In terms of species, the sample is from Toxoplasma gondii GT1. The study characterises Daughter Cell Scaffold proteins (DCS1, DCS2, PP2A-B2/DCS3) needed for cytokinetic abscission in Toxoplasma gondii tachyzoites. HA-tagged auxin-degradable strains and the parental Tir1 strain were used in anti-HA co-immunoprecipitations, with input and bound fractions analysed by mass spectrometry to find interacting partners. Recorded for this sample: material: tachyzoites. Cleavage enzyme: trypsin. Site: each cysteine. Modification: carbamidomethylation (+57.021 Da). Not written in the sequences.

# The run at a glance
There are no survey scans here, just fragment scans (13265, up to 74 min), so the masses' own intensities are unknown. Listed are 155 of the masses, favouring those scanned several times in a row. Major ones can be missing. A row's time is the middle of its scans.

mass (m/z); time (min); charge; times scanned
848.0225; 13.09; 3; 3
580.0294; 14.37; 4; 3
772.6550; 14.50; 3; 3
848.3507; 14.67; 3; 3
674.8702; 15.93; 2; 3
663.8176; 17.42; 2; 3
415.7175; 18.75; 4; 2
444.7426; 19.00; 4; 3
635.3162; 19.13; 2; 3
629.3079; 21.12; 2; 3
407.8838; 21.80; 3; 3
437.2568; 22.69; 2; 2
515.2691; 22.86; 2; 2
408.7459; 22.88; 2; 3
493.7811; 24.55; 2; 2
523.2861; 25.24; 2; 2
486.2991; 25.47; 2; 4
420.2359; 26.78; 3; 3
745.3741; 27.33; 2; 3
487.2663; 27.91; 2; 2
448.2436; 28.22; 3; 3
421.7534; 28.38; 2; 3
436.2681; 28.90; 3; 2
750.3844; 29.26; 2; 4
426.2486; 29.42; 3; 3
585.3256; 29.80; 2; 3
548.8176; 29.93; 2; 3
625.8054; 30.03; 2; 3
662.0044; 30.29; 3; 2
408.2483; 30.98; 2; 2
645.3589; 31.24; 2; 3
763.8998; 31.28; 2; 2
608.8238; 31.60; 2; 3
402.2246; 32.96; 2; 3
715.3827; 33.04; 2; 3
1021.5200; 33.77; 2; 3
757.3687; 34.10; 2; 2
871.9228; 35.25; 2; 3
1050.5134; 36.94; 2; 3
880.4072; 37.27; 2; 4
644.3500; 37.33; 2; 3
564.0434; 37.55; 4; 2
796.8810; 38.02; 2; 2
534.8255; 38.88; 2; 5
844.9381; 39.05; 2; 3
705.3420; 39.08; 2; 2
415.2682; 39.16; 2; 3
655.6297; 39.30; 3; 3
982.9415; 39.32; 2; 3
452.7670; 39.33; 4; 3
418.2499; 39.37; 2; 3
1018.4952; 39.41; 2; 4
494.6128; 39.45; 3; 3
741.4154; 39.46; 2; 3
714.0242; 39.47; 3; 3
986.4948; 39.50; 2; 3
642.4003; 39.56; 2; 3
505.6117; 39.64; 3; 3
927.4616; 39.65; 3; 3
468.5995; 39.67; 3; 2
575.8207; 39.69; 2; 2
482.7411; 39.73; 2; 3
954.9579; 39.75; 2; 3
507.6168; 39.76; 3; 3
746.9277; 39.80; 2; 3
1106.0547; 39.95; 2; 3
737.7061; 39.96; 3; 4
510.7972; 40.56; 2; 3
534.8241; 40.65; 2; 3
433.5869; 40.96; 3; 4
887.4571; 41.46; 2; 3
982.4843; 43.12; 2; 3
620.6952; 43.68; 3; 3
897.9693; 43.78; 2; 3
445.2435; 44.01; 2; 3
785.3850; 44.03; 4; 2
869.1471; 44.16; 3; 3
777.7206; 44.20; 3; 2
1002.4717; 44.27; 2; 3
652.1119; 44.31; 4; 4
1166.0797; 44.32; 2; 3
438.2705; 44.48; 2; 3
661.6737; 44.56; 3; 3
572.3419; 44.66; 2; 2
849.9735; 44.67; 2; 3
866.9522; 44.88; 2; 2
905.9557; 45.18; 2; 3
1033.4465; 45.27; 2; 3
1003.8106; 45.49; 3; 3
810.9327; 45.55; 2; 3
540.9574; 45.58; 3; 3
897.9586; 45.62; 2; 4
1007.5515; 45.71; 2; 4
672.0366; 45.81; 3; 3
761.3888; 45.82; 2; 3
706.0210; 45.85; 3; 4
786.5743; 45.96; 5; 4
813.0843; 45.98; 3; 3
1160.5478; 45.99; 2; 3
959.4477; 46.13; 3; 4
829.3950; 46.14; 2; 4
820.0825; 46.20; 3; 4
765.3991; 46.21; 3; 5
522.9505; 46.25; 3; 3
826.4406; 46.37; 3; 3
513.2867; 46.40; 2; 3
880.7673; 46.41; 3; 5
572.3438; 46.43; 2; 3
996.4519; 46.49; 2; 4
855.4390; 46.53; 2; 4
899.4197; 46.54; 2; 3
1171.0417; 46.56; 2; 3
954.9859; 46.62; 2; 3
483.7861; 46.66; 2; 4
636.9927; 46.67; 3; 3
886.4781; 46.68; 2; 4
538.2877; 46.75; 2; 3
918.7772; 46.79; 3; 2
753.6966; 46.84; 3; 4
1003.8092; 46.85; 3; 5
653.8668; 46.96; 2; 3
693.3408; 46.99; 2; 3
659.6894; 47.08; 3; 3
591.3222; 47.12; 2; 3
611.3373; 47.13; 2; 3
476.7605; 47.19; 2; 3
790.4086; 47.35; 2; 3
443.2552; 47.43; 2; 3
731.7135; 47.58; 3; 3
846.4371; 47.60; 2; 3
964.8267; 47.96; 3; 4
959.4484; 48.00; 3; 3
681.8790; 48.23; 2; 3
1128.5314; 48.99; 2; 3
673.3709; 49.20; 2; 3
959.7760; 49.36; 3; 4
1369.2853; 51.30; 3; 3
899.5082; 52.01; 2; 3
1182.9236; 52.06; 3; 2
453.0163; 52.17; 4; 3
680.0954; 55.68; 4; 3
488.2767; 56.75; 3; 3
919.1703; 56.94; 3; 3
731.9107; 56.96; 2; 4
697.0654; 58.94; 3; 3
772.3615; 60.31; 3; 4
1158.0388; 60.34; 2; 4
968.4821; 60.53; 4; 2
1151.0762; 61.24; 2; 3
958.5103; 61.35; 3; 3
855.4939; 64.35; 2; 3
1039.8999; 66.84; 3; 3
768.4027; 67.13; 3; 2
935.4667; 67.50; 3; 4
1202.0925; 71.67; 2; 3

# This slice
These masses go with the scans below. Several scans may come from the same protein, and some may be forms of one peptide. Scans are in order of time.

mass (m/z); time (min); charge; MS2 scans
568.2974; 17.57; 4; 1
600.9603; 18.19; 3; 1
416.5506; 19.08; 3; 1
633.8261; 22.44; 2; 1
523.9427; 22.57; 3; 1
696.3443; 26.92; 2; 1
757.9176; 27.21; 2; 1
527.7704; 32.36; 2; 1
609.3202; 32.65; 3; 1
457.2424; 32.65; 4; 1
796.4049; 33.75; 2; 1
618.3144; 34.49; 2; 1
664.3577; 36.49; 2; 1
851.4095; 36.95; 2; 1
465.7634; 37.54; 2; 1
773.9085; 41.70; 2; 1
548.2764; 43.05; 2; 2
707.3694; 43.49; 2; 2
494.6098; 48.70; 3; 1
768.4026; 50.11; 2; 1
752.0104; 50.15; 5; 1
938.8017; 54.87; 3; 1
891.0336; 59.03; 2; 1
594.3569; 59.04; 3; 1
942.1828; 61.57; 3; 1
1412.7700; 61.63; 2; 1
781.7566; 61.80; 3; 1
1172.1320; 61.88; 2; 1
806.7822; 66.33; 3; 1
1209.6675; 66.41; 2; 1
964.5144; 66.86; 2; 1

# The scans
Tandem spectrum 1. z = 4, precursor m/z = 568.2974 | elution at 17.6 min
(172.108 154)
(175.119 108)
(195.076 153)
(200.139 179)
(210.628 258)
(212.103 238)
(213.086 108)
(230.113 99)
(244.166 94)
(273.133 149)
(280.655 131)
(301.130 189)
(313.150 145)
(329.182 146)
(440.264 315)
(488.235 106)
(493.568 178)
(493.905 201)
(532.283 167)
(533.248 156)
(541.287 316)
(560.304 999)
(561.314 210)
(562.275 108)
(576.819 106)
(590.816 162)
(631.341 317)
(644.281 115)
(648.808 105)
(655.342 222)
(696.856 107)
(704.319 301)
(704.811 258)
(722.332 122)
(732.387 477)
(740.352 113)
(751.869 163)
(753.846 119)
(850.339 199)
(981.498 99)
Call: AKEIAASHTTAVETQTAPNTTK (strong, 90%)
From: Putative ATPase (TGGT1_255350, S7V2G3)
Fragment matches: 560.304 = y5 | 280.655 = y5++ | 631.341 = y6 | 732.387 = y7 | 200.139 = b2 | 329.182 = b3 | 541.287 = b11++ | 590.816 = b12++ | 655.342 = b13++ | 532.283 = b11-H2O++ | 696.856 = b14-H2O++ | 212.103 = internal PN | 230.113 = internal TQ | 313.150 = internal PNT

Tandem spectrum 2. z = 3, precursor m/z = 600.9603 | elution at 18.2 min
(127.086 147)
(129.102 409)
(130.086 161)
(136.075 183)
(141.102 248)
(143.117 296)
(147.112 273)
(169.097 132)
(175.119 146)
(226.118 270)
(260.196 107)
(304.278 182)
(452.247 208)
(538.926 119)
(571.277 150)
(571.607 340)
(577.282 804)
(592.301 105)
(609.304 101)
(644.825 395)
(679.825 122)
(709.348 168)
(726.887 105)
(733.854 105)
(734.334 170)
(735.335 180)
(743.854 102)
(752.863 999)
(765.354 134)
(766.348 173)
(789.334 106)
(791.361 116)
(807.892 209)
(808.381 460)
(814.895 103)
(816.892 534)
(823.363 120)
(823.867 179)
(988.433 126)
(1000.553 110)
Call: APQSEANAETREEQLK (very strong, 99%)
From: Protein kinase domain-containing protein (TGGT1_321650, S7VRX1)
Fragment matches: 147.112 = y1 | 260.196 = y2 | 452.247 = y7++ | 609.304 = y10++ | 644.825 = y11++ | 709.348 = y12++ | 752.863 = y13++ | 816.892 = y14++ | 577.282 = y15+++ | 169.097 = b2 | 129.102 = y1-H2O | 130.086 = y1-NH3 | 743.854 = y13-H2O++ | 807.892 = y14-H2O++ | 808.381 = y14-NH3++ | 141.102 = a2 | 226.118 = internal PQ

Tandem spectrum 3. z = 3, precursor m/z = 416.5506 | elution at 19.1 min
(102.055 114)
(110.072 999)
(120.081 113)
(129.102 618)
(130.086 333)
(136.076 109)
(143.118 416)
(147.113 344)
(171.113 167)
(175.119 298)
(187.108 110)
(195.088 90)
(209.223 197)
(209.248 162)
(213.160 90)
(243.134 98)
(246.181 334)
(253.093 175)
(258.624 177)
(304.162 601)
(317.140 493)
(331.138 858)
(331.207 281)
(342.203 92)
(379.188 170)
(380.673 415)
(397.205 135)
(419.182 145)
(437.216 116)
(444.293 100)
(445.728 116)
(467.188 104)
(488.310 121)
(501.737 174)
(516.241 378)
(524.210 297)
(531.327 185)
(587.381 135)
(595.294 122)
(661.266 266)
Call: HDVDGHVIEVK (very strong, 99%)
From: RNA recognition motif-containing protein (TGGT1_310050, S7UT12)
Fragment matches: 147.113 = y1 | 246.181 = y2 | 488.310 = y4 | 587.381 = y5 | 253.093 = b2 | 467.188 = b4 | 524.210 = b5 | 661.266 = b6 | 331.138 = b6++ | 380.673 = b7++ | 437.216 = b8++ | 501.737 = b9++ | 129.102 = y1-H2O | 130.086 = y1-NH3 | 195.088 = internal GH | 213.160 = internal VI | 243.134 = internal IE | 342.203 = internal VIE | 102.055 = imm(E) | 110.072 = imm(H)

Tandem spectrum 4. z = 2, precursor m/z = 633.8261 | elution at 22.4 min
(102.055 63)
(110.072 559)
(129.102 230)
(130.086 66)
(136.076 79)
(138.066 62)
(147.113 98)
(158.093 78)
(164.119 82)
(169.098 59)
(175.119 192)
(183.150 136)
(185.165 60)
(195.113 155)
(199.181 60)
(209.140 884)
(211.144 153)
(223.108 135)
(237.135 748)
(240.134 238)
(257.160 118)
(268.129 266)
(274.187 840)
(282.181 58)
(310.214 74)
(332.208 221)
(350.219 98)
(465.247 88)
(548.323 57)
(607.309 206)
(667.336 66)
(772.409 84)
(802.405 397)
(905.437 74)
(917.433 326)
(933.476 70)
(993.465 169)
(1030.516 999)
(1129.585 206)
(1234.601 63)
Call: HVIDGQEVDVR (very strong, 99%)
From: RNA recognition motif-containing protein (TGGT1_310050, S7UT12)
Fragment matches: 175.119 = y1 | 274.187 = y2 | 802.405 = y7 | 917.433 = y8 | 1030.516 = y9 | 1129.585 = y10 | 237.135 = b2 | 350.219 = b3 | 465.247 = b4 | 993.465 = b9 | 158.093 = y1-NH3 | 257.160 = y2-NH3 | 332.208 = b3-H2O | 209.140 = a2 | 102.055 = imm(E) | 110.072 = imm(H)

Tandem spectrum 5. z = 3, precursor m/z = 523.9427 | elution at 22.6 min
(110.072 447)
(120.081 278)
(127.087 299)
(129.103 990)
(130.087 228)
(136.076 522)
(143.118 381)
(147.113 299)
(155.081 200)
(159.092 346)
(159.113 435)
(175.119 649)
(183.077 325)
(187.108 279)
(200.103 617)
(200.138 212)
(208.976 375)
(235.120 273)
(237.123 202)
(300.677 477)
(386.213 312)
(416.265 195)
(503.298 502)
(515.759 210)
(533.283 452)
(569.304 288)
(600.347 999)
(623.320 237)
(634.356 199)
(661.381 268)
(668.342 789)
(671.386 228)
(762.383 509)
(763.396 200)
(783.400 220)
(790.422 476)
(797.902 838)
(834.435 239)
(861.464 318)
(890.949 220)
Call: GPPHPLQGDAPSAAVR (strong, 90%)
From: ENTH domain-containing protein (TGGT1_301410, S7VVX2)
Fragment matches: 175.119 = y1 | 416.265 = y4 | 503.298 = y5 | 600.347 = y6 | 300.677 = y6++ | 671.386 = y7 | 155.081 = b2 | 127.087 = a2 | 110.072 = imm(H)

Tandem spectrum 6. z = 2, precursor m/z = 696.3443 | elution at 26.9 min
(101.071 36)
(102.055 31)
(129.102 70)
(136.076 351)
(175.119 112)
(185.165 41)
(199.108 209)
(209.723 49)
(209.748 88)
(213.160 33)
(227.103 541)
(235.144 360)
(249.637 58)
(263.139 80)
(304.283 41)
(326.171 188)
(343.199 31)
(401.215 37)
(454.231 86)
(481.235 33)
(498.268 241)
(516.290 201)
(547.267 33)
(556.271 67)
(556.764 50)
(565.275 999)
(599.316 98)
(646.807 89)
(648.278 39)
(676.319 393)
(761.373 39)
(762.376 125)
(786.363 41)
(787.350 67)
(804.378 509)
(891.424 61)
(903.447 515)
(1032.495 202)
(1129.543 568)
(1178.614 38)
Call: VYPEVQCGGGGIR (very strong, 99%)
From: Putative coatomer protein complex, subunit alpha (TGGT1_240650, A0A125YGM0)
Fragment matches: 175.119 = y1 | 516.290 = y6 | 676.319 = y7 | 804.378 = y8 | 903.447 = y9 | 1032.495 = y10 | 1129.543 = y11 | 565.275 = y11++ | 646.807 = y12++ | 263.139 = b2 | 787.350 = y8-NH3 | 556.271 = y11-H2O++ | 556.764 = y11-NH3++ | 235.144 = a2 | 199.108 = internal PE-CO | 227.103 = internal PE | 326.171 = internal PEV | 454.231 = internal PEVQ | 101.071 = imm(Q) | 102.055 = imm(E) | 136.076 = imm(Y)

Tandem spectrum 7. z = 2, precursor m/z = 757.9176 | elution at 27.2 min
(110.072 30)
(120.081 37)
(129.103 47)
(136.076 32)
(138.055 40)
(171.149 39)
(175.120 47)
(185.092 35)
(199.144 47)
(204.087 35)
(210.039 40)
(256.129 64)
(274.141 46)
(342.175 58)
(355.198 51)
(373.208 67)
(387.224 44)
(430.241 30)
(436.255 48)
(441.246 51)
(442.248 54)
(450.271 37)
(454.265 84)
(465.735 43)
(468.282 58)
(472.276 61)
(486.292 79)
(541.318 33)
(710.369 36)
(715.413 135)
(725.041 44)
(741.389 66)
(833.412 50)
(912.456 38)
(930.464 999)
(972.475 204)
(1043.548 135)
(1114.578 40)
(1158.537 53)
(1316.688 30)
Call: VVTTALPGGTTSPASR (strong, 90%)
From: ENTH domain-containing protein (TGGT1_301410, S7VVX2)
Fragment matches: 175.120 = y1 | 430.241 = y4 | 833.412 = y9 | 930.464 = y10 | 465.735 = y10++ | 1043.548 = y11 | 1114.578 = y12 | 1316.688 = y14 | 199.144 = b2 | 472.276 = b5 | 912.456 = y10-H2O | 454.265 = b5-H2O | 171.149 = a2 | 185.092 = internal SP | 256.129 = internal SPA | 274.141 = internal TTA | 373.208 = internal VTTA | 387.224 = internal TTAL

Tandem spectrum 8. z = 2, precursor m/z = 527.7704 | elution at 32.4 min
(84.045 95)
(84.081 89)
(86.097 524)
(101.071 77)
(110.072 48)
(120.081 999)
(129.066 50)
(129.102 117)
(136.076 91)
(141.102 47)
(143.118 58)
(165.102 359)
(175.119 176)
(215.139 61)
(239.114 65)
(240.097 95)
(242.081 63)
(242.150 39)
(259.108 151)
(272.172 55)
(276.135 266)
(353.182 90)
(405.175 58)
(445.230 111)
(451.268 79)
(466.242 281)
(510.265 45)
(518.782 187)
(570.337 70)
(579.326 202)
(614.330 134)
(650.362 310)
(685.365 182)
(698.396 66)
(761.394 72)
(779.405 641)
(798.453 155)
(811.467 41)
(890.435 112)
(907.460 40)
Call: FQEALGSFR (very strong, 99%)
From: Putative coatomer protein complex, subunit alpha (TGGT1_240650, A0A125YGM0)
Fragment matches: 175.119 = y1 | 466.242 = y4 | 579.326 = y5 | 650.362 = y6 | 779.405 = y7 | 907.460 = y8 | 276.135 = b2 | 405.175 = b3 | 761.394 = y7-H2O | 890.435 = y8-NH3 | 445.230 = y8-H2O++ | 259.108 = b2-NH3 | 242.150 = internal ALG | 84.045 = imm(E-H2O) | 86.097 = imm(L/I) | 101.071 = imm(Q) | 120.081 = imm(F)
Further peaks fit a co-eluting peptide: QQLAYYLR (2+, m/z 527.79): 451.268 = y3 | 614.330 = y4 | 685.365 = y5 | 798.453 = y6

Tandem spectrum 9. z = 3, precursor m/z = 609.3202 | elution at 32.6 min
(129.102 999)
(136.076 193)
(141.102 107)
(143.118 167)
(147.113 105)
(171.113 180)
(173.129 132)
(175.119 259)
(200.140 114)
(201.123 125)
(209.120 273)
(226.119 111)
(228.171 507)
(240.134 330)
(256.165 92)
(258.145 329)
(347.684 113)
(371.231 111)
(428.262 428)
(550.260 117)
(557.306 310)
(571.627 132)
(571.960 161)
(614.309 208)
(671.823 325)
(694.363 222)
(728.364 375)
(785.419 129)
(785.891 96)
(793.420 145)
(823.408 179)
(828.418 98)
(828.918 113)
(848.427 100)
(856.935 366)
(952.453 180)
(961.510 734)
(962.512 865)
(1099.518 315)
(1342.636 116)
Call: IGSLIDKFEEHEGPVR (very strong, 99%)
From: Putative coatomer protein complex, subunit alpha (TGGT1_240650, A0A125YGM0)
Fragment matches: 175.119 = y1 | 428.262 = y4 | 557.306 = y5 | 694.363 = y6 | 347.684 = y6++ | 823.408 = y7 | 952.453 = y8 | 1099.518 = y9 | 550.260 = y9++ | 614.309 = y10++ | 1342.636 = y11 | 671.823 = y11++ | 828.418 = y14++ | 856.935 = y15++ | 571.627 = y15+++ | 171.113 = b2 | 258.145 = b3 | 371.231 = b4 | 728.364 = b13++ | 848.427 = y15-NH3++ | 240.134 = b3-H2O | 143.118 = a2 | 173.129 = internal SL-CO | 201.123 = internal SL | 571.960 = y15+++ 13C | 828.918 = y14++ 13C

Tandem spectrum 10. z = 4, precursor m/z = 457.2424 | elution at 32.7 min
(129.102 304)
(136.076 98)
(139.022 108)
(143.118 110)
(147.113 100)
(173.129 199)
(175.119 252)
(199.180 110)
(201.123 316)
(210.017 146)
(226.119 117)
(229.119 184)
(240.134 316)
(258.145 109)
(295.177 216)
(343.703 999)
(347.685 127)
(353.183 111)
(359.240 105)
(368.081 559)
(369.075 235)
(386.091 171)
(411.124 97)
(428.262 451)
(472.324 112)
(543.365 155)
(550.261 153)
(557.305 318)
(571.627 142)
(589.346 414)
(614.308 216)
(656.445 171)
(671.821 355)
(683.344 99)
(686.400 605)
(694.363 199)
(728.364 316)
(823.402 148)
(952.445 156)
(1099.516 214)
The same neutral mass as scan 9, at another charge and at about the same time. The peaks in common include scan 9's y6++, y7, y8, y9, y9++, y10++, y11++ and y15+++.
Call: IGSLIDKFEEHEGPVR (very strong, 99%)
From: Putative coatomer protein complex, subunit alpha (TGGT1_240650, A0A125YGM0)
Fragment matches: 175.119 = y1 | 428.262 = y4 | 557.305 = y5 | 694.363 = y6 | 347.685 = y6++ | 823.402 = y7 | 952.445 = y8 | 1099.516 = y9 | 550.261 = y9++ | 614.308 = y10++ | 671.821 = y11++ | 571.627 = y15+++ | 258.145 = b3 | 728.364 = b13++ | 240.134 = b3-H2O | 143.118 = a2

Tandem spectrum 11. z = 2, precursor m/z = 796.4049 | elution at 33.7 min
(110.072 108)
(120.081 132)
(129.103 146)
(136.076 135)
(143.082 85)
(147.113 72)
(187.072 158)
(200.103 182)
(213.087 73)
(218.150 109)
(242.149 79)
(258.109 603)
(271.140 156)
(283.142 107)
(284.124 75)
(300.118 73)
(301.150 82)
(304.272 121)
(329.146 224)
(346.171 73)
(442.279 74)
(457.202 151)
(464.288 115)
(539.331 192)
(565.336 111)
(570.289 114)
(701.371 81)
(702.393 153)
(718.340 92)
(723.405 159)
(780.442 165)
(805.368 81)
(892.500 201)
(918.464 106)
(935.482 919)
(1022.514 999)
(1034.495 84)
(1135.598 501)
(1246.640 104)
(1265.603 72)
Call: ADAAQLSPDSATFVAK (very strong, 99%)
From: Putative coatomer protein complex, subunit alpha (TGGT1_240650, A0A125YGM0)
Fragment matches: 147.113 = y1 | 218.150 = y2 | 464.288 = y4 | 565.336 = y5 | 723.405 = y7 | 935.482 = y9 | 1022.514 = y10 | 1135.598 = y11 | 187.072 = b2 | 258.109 = b3 | 329.146 = b4 | 457.202 = b5 | 570.289 = b6 | 129.103 = y1-H2O | 918.464 = y9-NH3 | 1246.640 = y12-NH3 | 301.150 = a4 | 143.082 = internal AA | 200.103 = internal AQ | 213.087 = internal PD | 242.149 = internal QL | 271.140 = internal AAQ | 300.118 = internal SPD | 120.081 = imm(F)

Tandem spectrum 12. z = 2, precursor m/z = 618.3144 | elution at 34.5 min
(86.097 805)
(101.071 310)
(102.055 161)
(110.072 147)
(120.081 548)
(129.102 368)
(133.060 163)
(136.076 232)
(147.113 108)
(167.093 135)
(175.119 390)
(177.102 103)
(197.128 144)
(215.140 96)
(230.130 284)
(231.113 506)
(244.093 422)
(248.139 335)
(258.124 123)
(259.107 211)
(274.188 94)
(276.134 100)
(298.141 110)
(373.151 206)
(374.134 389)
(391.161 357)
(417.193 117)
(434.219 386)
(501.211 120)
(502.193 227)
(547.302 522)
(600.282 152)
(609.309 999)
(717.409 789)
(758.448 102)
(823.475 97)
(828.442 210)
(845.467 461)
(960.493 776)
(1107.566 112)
Call: QFDQVALCVR (very strong, 99%)
From: Putative coatomer protein complex, subunit alpha (TGGT1_240650, A0A125YGM0)
Fragment matches: 175.119 = y1 | 274.188 = y2 | 434.219 = y3 | 547.302 = y4 | 717.409 = y6 | 845.467 = y7 | 960.493 = y8 | 1107.566 = y9 | 276.134 = b2 | 391.161 = b3 | 417.193 = y3-NH3 | 828.442 = y7-NH3 | 258.124 = b2-H2O | 259.107 = b2-NH3 | 373.151 = b3-H2O | 374.134 = b3-NH3 | 501.211 = b4-H2O | 502.193 = b4-NH3 | 600.282 = b5-H2O | 101.071 = a1 | 248.139 = a2 | 609.309 = parent-H2O++ | 244.093 = internal DQ | 86.097 = imm(L/I) | 120.081 = imm(F)

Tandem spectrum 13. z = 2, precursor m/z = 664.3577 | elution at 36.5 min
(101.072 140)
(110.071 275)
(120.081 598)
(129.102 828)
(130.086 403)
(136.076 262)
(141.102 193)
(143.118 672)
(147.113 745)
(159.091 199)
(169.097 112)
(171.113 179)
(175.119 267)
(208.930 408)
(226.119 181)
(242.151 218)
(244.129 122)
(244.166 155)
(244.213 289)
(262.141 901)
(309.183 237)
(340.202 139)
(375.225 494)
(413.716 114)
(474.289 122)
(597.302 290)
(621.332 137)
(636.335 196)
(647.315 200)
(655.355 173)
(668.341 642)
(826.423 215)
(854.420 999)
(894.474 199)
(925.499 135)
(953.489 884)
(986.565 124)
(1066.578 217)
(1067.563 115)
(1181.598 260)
Call: no reliable match

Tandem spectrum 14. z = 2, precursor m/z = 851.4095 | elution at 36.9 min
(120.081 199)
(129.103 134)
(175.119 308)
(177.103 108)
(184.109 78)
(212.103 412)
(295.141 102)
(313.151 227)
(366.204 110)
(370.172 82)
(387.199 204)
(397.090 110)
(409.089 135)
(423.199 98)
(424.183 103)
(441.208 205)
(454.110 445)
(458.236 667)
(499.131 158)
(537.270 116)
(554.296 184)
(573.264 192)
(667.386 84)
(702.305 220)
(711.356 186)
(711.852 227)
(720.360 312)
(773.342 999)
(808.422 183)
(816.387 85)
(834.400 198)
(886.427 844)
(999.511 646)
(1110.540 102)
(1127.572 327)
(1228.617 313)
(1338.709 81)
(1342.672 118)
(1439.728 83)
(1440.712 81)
Call: FDPNTQLIAEDAPDR (very strong, 99%)
From: Protein kinase domain-containing protein (TGGT1_321650, S7VRX1)
Fragment matches: 175.119 = y1 | 387.199 = y3 | 458.236 = y4 | 573.264 = y5 | 702.305 = y6 | 773.342 = y7 | 886.427 = y8 | 999.511 = y9 | 1127.572 = y10 | 1228.617 = y11 | 1342.672 = y12 | 720.360 = y13++ | 816.387 = b7 | 370.172 = y3-NH3 | 441.208 = y4-NH3 | 1110.540 = y10-NH3 | 711.356 = y13-H2O++ | 711.852 = y13-NH3++ | 184.109 = internal PN-CO | 212.103 = internal PN | 295.141 = internal PNT-H2O | 313.151 = internal PNT | 554.296 = internal PNTQL | 120.081 = imm(F)

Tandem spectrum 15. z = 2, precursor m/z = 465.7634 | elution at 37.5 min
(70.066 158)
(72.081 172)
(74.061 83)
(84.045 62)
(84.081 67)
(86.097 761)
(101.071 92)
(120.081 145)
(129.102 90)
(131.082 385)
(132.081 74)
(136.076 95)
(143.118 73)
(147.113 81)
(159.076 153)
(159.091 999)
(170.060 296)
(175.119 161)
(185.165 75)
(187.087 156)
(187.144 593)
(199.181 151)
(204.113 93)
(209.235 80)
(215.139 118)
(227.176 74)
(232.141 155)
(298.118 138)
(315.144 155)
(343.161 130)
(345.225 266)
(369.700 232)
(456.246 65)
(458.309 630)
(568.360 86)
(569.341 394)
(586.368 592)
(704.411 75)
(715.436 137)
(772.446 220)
Call: SAWQLLGR (very strong, 99%)
From: Putative coatomer protein complex, subunit alpha (TGGT1_240650, A0A125YGM0)
Fragment matches: 175.119 = y1 | 232.141 = y2 | 345.225 = y3 | 458.309 = y4 | 586.368 = y5 | 772.446 = y6 | 159.076 = b2 | 569.341 = y5-NH3 | 131.082 = a2 | 199.181 = internal LL-CO | 227.176 = internal LL | 315.144 = internal WQ | 84.045 = imm(Q-NH3) | 86.097 = imm(L/I) | 101.071 = imm(Q) | 159.091 = imm(W)

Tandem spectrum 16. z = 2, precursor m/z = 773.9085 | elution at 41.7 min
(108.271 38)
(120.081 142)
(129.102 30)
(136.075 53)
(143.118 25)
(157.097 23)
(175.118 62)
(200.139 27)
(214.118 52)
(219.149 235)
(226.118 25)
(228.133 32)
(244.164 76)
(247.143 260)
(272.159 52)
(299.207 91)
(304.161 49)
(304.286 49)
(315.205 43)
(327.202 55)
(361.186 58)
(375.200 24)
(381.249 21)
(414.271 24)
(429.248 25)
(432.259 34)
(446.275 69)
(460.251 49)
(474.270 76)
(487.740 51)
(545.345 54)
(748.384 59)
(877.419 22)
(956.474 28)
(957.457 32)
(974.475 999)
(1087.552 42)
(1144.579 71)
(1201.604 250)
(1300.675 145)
Call: VFVGGIPETLTEER (very strong, 99%)
From: RNA recognition motif-containing protein (TGGT1_310050, S7UT12)
Fragment matches: 175.118 = y1 | 304.161 = y2 | 748.384 = y6 | 877.419 = y7 | 974.475 = y8 | 487.740 = y8++ | 1087.552 = y9 | 1144.579 = y10 | 1201.604 = y11 | 1300.675 = y12 | 247.143 = b2 | 460.251 = b5 | 956.474 = y8-H2O | 957.457 = y8-NH3 | 219.149 = a2 | 432.259 = a5 | 129.102 = internal VG-CO | 157.097 = internal VG | 214.118 = internal VGG | 228.133 = internal GGI | 327.202 = internal VGGI | 361.186 = internal FVGG | 120.081 = imm(F)

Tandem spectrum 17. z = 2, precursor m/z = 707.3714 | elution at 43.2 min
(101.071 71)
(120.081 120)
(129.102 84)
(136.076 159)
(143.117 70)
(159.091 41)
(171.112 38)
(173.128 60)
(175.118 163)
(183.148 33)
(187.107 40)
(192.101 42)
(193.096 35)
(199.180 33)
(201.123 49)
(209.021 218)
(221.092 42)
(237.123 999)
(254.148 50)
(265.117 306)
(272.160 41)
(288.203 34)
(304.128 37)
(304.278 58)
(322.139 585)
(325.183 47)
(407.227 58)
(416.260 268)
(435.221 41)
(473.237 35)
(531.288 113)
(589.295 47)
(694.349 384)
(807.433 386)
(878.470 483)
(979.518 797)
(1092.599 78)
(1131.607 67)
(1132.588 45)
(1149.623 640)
Call: TYGLTALYDQLR (very strong, 99%)
From: Putative coatomer protein complex, subunit alpha (TGGT1_240650, A0A125YGM0)
Fragment matches: 175.118 = y1 | 288.203 = y2 | 416.260 = y3 | 531.288 = y4 | 694.349 = y5 | 807.433 = y6 | 878.470 = y7 | 979.518 = y8 | 1092.599 = y9 | 1149.623 = y10 | 265.117 = b2 | 322.139 = b3 | 435.221 = b4 | 1131.607 = y10-H2O | 1132.588 = y10-NH3 | 304.128 = b3-H2O | 589.295 = b6-H2O | 237.123 = a2 | 407.227 = a4 | 143.117 = internal GL-CO | 171.112 = internal GL | 193.096 = internal YG-CO | 221.092 = internal YG | 254.148 = internal GLT-H2O | 272.160 = internal GLT | 101.071 = imm(Q) | 136.076 = imm(Y)

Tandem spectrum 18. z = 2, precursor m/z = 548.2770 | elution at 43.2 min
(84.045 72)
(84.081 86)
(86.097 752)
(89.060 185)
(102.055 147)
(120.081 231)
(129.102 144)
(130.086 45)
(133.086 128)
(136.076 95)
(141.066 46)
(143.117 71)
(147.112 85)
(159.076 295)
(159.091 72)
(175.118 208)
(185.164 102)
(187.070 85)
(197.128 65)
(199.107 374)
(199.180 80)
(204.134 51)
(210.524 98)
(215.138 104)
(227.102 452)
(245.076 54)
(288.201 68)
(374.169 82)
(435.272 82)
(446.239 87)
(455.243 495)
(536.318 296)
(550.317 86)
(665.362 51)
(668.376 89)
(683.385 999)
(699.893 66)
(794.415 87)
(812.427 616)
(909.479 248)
Call: DAPEFTFLR (very strong, 99%)
From: Protein kinase domain-containing protein (TGGT1_321650, S7VRX1)
Fragment matches: 175.118 = y1 | 288.201 = y2 | 435.272 = y3 | 536.318 = y4 | 683.385 = y5 | 812.427 = y6 | 909.479 = y7 | 455.243 = y7++ | 187.070 = b2 | 794.415 = y6-H2O | 446.239 = y7-H2O++ | 159.076 = a2 | 199.107 = internal PE-CO | 227.102 = internal PE | 374.169 = internal PEF | 84.045 = imm(E-H2O) | 86.097 = imm(L/I) | 102.055 = imm(E) | 120.081 = imm(F)

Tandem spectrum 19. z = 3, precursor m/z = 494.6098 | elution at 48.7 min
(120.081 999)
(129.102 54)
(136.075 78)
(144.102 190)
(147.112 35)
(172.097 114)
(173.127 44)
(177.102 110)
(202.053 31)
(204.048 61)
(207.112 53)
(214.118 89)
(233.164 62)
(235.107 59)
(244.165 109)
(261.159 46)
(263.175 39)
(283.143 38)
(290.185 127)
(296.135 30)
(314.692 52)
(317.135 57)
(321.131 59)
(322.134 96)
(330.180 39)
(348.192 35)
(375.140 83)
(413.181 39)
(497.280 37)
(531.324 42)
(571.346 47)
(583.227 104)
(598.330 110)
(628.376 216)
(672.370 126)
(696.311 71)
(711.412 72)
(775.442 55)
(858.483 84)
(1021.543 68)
Call: LSFLYFITGHVGK (very strong, 98%)
From: Putative coatomer protein complex, subunit alpha (TGGT1_240650, A0A125YGM0)
Fragment matches: 147.112 = y1 | 497.280 = y5 | 598.330 = y6 | 711.412 = y7 | 858.483 = y8 | 1021.543 = y9 | 348.192 = b3 | 129.102 = y1-H2O | 330.180 = b3-H2O | 173.127 = a2 | 207.112 = internal SF-CO | 233.164 = internal FL-CO | 235.107 = internal SF | 261.159 = internal FL | 296.135 = internal TGH | 120.081 = imm(F) | 136.075 = imm(Y)

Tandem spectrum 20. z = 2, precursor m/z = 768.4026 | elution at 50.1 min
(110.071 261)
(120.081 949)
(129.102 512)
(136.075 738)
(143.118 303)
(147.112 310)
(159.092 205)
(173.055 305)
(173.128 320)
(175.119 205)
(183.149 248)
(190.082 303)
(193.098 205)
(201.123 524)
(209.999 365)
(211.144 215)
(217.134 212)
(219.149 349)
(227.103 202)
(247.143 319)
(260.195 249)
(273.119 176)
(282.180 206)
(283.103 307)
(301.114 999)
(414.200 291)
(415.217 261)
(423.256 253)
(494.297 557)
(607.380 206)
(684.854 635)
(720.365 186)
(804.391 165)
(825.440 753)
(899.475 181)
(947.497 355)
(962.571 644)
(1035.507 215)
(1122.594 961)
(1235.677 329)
Call: N(+0.98)GQLCGNALIAYLK (very strong, 98%)
From: Putative coatomer protein complex, subunit alpha (TGGT1_240650, A0A125YGM0)
Fragment matches: 147.112 = y1 | 260.195 = y2 | 423.256 = y3 | 494.297 = y4 | 607.380 = y5 | 962.571 = y9 | 1122.594 = y10 | 1235.677 = y11 | 173.055 = b2 | 301.114 = b3 | 414.200 = b4 | 129.102 = y1-H2O | 283.103 = b3-H2O | 273.119 = a3 | 136.075 = imm(Y)

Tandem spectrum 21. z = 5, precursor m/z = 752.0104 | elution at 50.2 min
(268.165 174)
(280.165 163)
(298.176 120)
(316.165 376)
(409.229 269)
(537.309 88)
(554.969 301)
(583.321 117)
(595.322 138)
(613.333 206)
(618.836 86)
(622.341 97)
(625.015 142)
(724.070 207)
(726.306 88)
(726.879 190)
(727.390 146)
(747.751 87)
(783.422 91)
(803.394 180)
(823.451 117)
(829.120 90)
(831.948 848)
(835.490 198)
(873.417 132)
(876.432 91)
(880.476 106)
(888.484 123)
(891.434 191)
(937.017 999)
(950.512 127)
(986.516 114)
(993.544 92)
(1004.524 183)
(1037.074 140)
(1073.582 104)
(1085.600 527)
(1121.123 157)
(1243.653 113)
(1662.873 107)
Call: VYQATWAALPGLPFAPSLPLPLSETGKDGGALKPHR (strong, 90%)
From: Putative coatomer protein complex, subunit alpha (TGGT1_240650, A0A125YGM0)
Fragment matches: 409.229 = y3 | 835.490 = y8 | 950.512 = y9 | 618.836 = y12++ | 726.879 = y14++ | 783.422 = y15++ | 1662.873 = y16 | 831.948 = y16++ | 554.969 = y16+++ | 888.484 = y17++ | 937.017 = y18++ | 625.015 = y18+++ | 993.544 = y19++ | 1037.074 = y20++ | 1085.600 = y21++ | 724.070 = y21+++ | 1121.123 = y22++ | 747.751 = y22+++ | 829.120 = y24+++ | 891.434 = b8 | 1004.524 = b9 | 873.417 = b8-H2O | 986.516 = b9-H2O | 268.165 = internal LPG | 280.165 = internal PSL-H2O | 298.176 = internal PSL | 316.165 = internal PFA | 583.321 = internal PGLPFA | 613.333 = internal PFAPSL

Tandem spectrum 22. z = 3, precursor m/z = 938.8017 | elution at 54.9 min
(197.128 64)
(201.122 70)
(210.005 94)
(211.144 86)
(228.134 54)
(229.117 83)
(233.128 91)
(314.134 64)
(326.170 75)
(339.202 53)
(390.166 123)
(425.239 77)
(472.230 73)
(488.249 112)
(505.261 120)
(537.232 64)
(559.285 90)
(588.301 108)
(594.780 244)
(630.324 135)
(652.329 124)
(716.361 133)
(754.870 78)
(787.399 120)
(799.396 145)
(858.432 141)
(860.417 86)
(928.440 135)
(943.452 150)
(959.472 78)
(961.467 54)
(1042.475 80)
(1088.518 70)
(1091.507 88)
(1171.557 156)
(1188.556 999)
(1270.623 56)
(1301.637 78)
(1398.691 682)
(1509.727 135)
Call: LDPVYQAATETVQPLPYEFFTEQK (very strong, 99%)
From: Protein kinase domain-containing protein (TGGT1_321650, S7VRX1)
Fragment matches: 505.261 = y4 | 652.329 = y5 | 799.396 = y6 | 928.440 = y7 | 1091.507 = y8 | 1188.556 = y9 | 594.780 = y9++ | 1301.637 = y10 | 1398.691 = y11 | 229.117 = b2 | 326.170 = b3 | 425.239 = b4 | 588.301 = b5 | 716.361 = b6 | 787.399 = b7 | 858.432 = b8 | 959.472 = b9 | 1088.518 = b10 | 1509.727 = y12-NH3 | 754.870 = y12-H2O++ | 1171.557 = b11-H2O | 1270.623 = b12-H2O | 201.122 = a2 | 197.128 = internal PV | 211.144 = internal PL | 228.134 = internal VQ | 339.202 = internal QPL | 390.166 = internal PYE | 488.249 = internal PVYQ | 537.232 = internal PYEF | 559.285 = internal PVYQA | 630.324 = internal PVYQAA

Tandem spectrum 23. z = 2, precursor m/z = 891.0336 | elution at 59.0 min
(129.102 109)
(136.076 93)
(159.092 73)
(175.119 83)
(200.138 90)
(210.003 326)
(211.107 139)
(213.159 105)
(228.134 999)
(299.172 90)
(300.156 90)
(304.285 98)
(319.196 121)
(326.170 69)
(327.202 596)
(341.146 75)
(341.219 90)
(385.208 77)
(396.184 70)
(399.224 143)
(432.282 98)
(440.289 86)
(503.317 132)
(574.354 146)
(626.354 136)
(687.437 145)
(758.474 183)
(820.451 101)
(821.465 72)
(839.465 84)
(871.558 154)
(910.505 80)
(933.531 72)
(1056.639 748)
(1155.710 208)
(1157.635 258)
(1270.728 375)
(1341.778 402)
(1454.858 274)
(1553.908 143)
Call: VQVLADVGQLALAALTAK (very strong, 99%)
From: Putative coatomer protein complex, subunit alpha (TGGT1_240650, A0A125YGM0)
Fragment matches: 319.196 = y3 | 432.282 = y4 | 503.317 = y5 | 574.354 = y6 | 687.437 = y7 | 758.474 = y8 | 871.558 = y9 | 1056.639 = y11 | 1155.710 = y12 | 1270.728 = y13 | 1341.778 = y14 | 1454.858 = y15 | 1553.908 = y16 | 228.134 = b2 | 327.202 = b3 | 440.289 = b4 | 626.354 = b6 | 910.505 = b9 | 129.102 = y1-H2O | 211.107 = b2-NH3 | 200.138 = a2 | 213.159 = internal VL | 299.172 = internal GQL | 300.156 = internal LAD | 341.219 = internal QVL | 399.224 = internal VLAD

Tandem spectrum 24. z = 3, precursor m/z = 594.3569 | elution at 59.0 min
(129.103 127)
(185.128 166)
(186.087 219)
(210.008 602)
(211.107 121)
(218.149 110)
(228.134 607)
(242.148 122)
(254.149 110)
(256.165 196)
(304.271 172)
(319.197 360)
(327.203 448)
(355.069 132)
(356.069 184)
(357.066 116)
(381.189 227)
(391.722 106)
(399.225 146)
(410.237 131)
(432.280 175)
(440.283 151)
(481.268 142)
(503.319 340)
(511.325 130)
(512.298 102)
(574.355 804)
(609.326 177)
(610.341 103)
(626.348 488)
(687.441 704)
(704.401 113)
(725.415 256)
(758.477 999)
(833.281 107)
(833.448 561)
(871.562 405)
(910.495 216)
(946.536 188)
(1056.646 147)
Same neutral mass as scan 23, in a different charge state and at about the same time. The peaks in common include that scan's y3, y4, y5, y6, y7, y8, y9 and y11.
Call: VQVLADVGQLALAALTAK (very strong, 99%)
From: Putative coatomer protein complex, subunit alpha (TGGT1_240650, A0A125YGM0)
Fragment matches: 218.149 = y2 | 319.197 = y3 | 432.280 = y4 | 503.319 = y5 | 574.355 = y6 | 687.441 = y7 | 758.477 = y8 | 871.562 = y9 | 1056.646 = y11 | 228.134 = b2 | 327.203 = b3 | 440.283 = b4 | 511.325 = b5 | 626.348 = b6 | 725.415 = b7 | 910.495 = b9 | 129.103 = y1-H2O | 211.107 = b2-NH3 | 609.326 = b6-NH3 | 185.128 = internal LA | 186.087 = internal GQ | 242.148 = internal QL | 256.165 = internal ALA | 399.225 = internal VLAD

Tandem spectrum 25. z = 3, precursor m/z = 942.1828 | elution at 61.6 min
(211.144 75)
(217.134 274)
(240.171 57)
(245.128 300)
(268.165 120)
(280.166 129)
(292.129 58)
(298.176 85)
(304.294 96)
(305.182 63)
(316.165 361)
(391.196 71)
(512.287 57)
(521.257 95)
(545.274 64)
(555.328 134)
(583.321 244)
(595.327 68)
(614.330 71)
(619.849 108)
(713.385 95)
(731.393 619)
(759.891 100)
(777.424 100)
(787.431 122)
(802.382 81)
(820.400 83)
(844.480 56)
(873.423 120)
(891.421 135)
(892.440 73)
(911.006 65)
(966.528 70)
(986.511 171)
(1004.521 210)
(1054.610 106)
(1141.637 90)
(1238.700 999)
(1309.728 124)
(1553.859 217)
Against scan 21, the neutral mass is about 931.49 Da lighter. Shared peaks include scan 21's b8 and b9. Moved by the same mass, divided by the ion's charge: that scan's y16 to 731.393 (y7 here), y21++ to 619.849 (y12++ here).
Call: VYQATWAALPGLPFAPSLPLPLSETGK (very strong, 99%)
From: Putative coatomer protein complex, subunit alpha (TGGT1_240650, A0A125YGM0)
Fragment matches: 305.182 = y3 | 521.257 = y5 | 731.393 = y7 | 844.480 = y8 | 1054.610 = y10 | 1141.637 = y11 | 1238.700 = y12 | 619.849 = y12++ | 1309.728 = y13 | 1553.859 = y15 | 777.424 = y15++ | 911.006 = y18++ | 391.196 = b3 | 820.400 = b7 | 891.421 = b8 | 1004.521 = b9 | 713.385 = y7-H2O | 245.128 = b2-H2O | 545.274 = b5-H2O | 802.382 = b7-H2O | 873.423 = b8-H2O | 986.511 = b9-H2O | 211.144 = internal LP | 268.165 = internal LPG | 280.166 = internal PSL-H2O | 292.129 = internal YQ | 298.176 = internal PSL | 316.165 = internal PFA | 512.287 = internal PGLPF | 583.321 = internal PGLPFA

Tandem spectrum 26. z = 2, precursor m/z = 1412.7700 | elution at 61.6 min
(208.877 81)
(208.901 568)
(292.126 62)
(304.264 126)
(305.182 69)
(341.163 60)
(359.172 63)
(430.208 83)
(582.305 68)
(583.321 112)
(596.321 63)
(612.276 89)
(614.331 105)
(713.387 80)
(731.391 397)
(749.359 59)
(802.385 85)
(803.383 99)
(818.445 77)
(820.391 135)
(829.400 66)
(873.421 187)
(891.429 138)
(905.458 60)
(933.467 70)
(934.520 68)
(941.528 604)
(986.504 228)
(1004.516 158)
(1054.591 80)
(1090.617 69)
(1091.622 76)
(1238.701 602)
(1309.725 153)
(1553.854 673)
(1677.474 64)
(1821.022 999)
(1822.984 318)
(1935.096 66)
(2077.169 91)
The same neutral mass as scan 25, at another charge and at about the same time. Shared peaks include that scan's b7, b8, b9, y3, y7, y12, y13 and y15.
Call: VYQATWAALPGLPFAPSLPLPLSETGK (strong, 90%)
From: Putative coatomer protein complex, subunit alpha (TGGT1_240650, A0A125YGM0)
Fragment matches: 305.182 = y3 | 731.391 = y7 | 941.528 = y9 | 1238.701 = y12 | 1309.725 = y13 | 1553.854 = y15 | 1821.022 = y18 | 749.359 = b6 | 820.391 = b7 | 891.429 = b8 | 1004.516 = b9 | 713.387 = y7-H2O | 802.385 = b7-H2O | 803.383 = b7-NH3 | 873.421 = b8-H2O | 986.504 = b9-H2O | 292.126 = internal YQ | 359.172 = internal ATW | 430.208 = internal ATWA | 583.321 = internal PGLPFA

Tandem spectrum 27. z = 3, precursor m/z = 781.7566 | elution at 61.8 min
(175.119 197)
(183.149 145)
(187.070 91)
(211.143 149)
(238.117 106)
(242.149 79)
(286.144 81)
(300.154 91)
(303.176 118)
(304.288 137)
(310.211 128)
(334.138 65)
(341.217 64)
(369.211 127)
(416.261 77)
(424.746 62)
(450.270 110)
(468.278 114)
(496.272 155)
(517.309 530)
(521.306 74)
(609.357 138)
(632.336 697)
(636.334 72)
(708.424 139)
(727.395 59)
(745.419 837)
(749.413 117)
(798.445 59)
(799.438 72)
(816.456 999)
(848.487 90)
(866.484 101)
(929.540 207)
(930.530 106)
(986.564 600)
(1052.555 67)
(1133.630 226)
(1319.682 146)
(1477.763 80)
Call: GTPLVADLVSAGEFGLALDTLQR (very strong, 99%)
From: Putative coatomer protein complex, subunit alpha (TGGT1_240650, A0A125YGM0)
Fragment matches: 175.119 = y1 | 303.176 = y2 | 416.261 = y3 | 517.309 = y4 | 632.336 = y5 | 745.419 = y6 | 816.456 = y7 | 929.540 = y8 | 986.564 = y9 | 1133.630 = y10 | 1319.682 = y12 | 1477.763 = y14 | 369.211 = b4 | 468.278 = b5 | 798.445 = y7-H2O | 238.117 = b3-H2O | 450.270 = b5-H2O | 521.306 = b6-H2O | 636.334 = b7-H2O | 749.413 = b8-H2O | 848.487 = b9-H2O | 341.217 = a4 | 183.149 = internal PL-CO | 187.070 = internal AD | 211.143 = internal PL | 242.149 = internal LQ | 300.154 = internal ADL | 310.211 = internal PLV | 334.138 = internal GEF | 609.357 = internal PLVADL

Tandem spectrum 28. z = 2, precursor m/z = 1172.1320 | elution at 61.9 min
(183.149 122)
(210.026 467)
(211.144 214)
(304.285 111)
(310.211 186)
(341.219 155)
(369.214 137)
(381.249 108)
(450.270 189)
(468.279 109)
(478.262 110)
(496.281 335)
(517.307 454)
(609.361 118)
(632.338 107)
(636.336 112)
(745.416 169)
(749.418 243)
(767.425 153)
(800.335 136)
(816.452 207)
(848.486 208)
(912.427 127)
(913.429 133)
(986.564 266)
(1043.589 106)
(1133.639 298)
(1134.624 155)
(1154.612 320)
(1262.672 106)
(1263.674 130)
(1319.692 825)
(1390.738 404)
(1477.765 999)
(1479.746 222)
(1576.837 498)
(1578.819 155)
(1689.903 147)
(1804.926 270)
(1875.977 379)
Same neutral mass as scan 27, at another charge and at about the same time. The peaks in common include that scan's y4, y5, y6, y7, y9, y10, y12 and y14.
Call: GTPLVADLVSAGEFGLALDTLQR (very strong, 99%)
From: Putative coatomer protein complex, subunit alpha (TGGT1_240650, A0A125YGM0)
Fragment matches: 517.307 = y4 | 632.338 = y5 | 745.416 = y6 | 816.452 = y7 | 986.564 = y9 | 1133.639 = y10 | 1262.672 = y11 | 1319.692 = y12 | 1390.738 = y13 | 1477.765 = y14 | 1576.837 = y15 | 1689.903 = y16 | 1804.926 = y17 | 1875.977 = y18 | 369.214 = b4 | 468.279 = b5 | 767.425 = b8 | 1134.624 = y22-H2O++ | 450.270 = b5-H2O | 636.336 = b7-H2O | 749.418 = b8-H2O | 848.486 = b9-H2O | 341.219 = a4 | 183.149 = internal PL-CO | 211.144 = internal PL | 310.211 = internal PLV | 381.249 = internal PLVA | 609.361 = internal PLVADL | 1263.674 = y11 13C

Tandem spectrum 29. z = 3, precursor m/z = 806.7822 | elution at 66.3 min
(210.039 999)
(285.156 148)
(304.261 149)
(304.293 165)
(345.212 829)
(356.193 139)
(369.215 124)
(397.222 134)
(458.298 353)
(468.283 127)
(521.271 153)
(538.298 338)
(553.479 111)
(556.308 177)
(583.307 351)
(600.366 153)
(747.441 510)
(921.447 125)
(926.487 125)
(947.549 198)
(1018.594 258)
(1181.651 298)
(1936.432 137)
Call: GLNASLPASLVDVYATVFAALPTK (strong, 90%)
From: Protein kinase domain-containing protein (TGGT1_321650, S7VRX1)
Fragment matches: 345.212 = y3 | 458.298 = y4 | 600.366 = y6 | 747.441 = y7 | 947.549 = y9 | 1018.594 = y10 | 1181.651 = y11 | 285.156 = b3 | 356.193 = b4 | 556.308 = b6 | 538.298 = b6-H2O | 369.215 = internal ASLP | 468.283 = internal PASLV | 583.307 = internal PASLVD

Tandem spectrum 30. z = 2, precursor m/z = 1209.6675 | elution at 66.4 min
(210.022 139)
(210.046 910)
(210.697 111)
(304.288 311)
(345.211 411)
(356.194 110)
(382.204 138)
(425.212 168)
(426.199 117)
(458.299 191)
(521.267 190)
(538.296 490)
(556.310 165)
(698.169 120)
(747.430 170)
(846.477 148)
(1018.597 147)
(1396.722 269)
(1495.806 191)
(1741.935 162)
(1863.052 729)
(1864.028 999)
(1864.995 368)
Same neutral mass as scan 29, at another charge and at about the same time. Shared peaks include that scan's b4, b6, y3, y4 and y10.
Call: GLNASLPASLVDVYATVFAALPTK (strong, 90%)
From: Protein kinase domain-containing protein (TGGT1_321650, S7VRX1)
Fragment matches: 345.211 = y3 | 458.299 = y4 | 1018.597 = y10 | 356.194 = b4 | 556.310 = b6 | 425.212 = b5-H2O | 426.199 = b5-NH3 | 538.296 = b6-H2O

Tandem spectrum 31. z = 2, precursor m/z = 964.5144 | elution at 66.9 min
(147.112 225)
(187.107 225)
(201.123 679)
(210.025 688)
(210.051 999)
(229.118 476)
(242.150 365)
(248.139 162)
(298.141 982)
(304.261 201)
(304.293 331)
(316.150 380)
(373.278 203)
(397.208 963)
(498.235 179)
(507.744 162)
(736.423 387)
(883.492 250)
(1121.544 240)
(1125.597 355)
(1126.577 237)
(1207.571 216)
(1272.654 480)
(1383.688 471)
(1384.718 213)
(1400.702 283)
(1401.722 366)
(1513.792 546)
Call: DISVLQFNQFFTDILK (very strong, 99%)
From: Protein kinase domain-containing protein (TGGT1_321650, S7VRX1)
Fragment matches: 147.112 = y1 | 373.278 = y3 | 736.423 = y6 | 883.492 = y7 | 1125.597 = y9 | 1272.654 = y10 | 1400.702 = y11 | 1513.792 = y12 | 229.118 = b2 | 316.150 = b3 | 1383.688 = y11-NH3 | 298.141 = b3-H2O | 397.208 = b4-H2O | 201.123 = a2 | 187.107 = internal SV | 242.150 = internal LQ

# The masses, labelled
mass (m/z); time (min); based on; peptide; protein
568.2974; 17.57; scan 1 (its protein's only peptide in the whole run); AKEIAASHTTAVETQTAPNTTK; Putative ATPase (S7V2G3) (rests on one peptide)
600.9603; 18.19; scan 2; APQSEANAETREEQLK; Protein kinase domain-containing protein (S7VRX1)
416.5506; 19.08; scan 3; HDVDGHVIEVK; RNA recognition motif-containing protein (S7UT12)
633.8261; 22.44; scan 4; HVIDGQEVDVR; RNA recognition motif-containing protein (S7UT12)
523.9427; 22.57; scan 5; GPPHPLQGDAPSAAVR; ENTH domain-containing protein (S7VVX2)
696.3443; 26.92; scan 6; VYPEVQCGGGGIR; Putative coatomer protein complex, subunit alpha (A0A125YGM0)
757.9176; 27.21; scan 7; VVTTALPGGTTSPASR; ENTH domain-containing protein (S7VVX2)
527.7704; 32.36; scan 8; FQEALGSFR; Putative coatomer protein complex, subunit alpha (A0A125YGM0)
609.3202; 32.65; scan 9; IGSLIDKFEEHEGPVR; Putative coatomer protein complex, subunit alpha (A0A125YGM0)
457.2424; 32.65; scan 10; IGSLIDKFEEHEGPVR; Putative coatomer protein complex, subunit alpha (A0A125YGM0)
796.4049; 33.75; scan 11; ADAAQLSPDSATFVAK; Putative coatomer protein complex, subunit alpha (A0A125YGM0)
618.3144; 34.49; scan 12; QFDQVALCVR; Putative coatomer protein complex, subunit alpha (A0A125YGM0)
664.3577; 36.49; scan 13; not assigned; -
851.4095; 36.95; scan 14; FDPNTQLIAEDAPDR; Protein kinase domain-containing protein (S7VRX1)
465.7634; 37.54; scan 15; SAWQLLGR; Putative coatomer protein complex, subunit alpha (A0A125YGM0)
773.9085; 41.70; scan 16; VFVGGIPETLTEER; RNA recognition motif-containing protein (S7UT12)
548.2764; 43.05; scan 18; DAPEFTFLR; Protein kinase domain-containing protein (S7VRX1)
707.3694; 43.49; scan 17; TYGLTALYDQLR; Putative coatomer protein complex, subunit alpha (A0A125YGM0)
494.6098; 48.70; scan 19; LSFLYFITGHVGK; Putative coatomer protein complex, subunit alpha (A0A125YGM0)
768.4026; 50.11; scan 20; N(+0.98)GQLCGNALIAYLK; Putative coatomer protein complex, subunit alpha (A0A125YGM0)
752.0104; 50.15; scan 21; VYQATWAALPGLPFAPSLPLPLSETGKDGGALKPHR; Putative coatomer protein complex, subunit alpha (A0A125YGM0)
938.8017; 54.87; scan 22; LDPVYQAATETVQPLPYEFFTEQK; Protein kinase domain-containing protein (S7VRX1)
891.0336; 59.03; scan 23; VQVLADVGQLALAALTAK; Putative coatomer protein complex, subunit alpha (A0A125YGM0)
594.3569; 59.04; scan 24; VQVLADVGQLALAALTAK; Putative coatomer protein complex, subunit alpha (A0A125YGM0)
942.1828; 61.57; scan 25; VYQATWAALPGLPFAPSLPLPLSETGK; Putative coatomer protein complex, subunit alpha (A0A125YGM0)
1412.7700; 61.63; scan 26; VYQATWAALPGLPFAPSLPLPLSETGK; Putative coatomer protein complex, subunit alpha (A0A125YGM0)
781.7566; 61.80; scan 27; GTPLVADLVSAGEFGLALDTLQR; Putative coatomer protein complex, subunit alpha (A0A125YGM0)
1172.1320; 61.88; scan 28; GTPLVADLVSAGEFGLALDTLQR; Putative coatomer protein complex, subunit alpha (A0A125YGM0)
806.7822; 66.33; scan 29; GLNASLPASLVDVYATVFAALPTK; Protein kinase domain-containing protein (S7VRX1)
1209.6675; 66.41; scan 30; GLNASLPASLVDVYATVFAALPTK; Protein kinase domain-containing protein (S7VRX1)
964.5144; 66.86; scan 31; DISVLQFNQFFTDILK; Protein kinase domain-containing protein (S7VRX1)

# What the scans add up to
- Scans 2, 14, 18, 22, 29, 30 and 31: 6 peptides of Protein kinase domain-containing protein (TGGT1_321650, S7VRX1). These scans cover residues 698-706, 783-798, 841-864, 949-963, 1110-1133 and 1279-1294 of its 1375 residues.
- Scans 3, 4 and 16: 3 peptides of RNA recognition motif-containing protein (TGGT1_310050, S7UT12). These scans cover residues 158-168, 189-202 and 249-259 of its 420 residues.
- Scans 5 and 7: 2 peptides of ENTH domain-containing protein (TGGT1_301410, S7VVX2). These scans cover residues 122-137 and 258-273 of its 1033 residues.
- Scans 6, 8, 9, 10, 11, 12, 15, 17, 19, 20, 21, 23, 24, 25, 26, 27 and 28: 13 peptides of Putative coatomer protein complex, subunit alpha (TGGT1_240650, A0A125YGM0). These scans cover residues 43-58, 523-535, 663-686, 728-735, 759-771, 802-831, 973-988, 999-1021, 1038-1073 and 1096-1104 of its 1300 residues.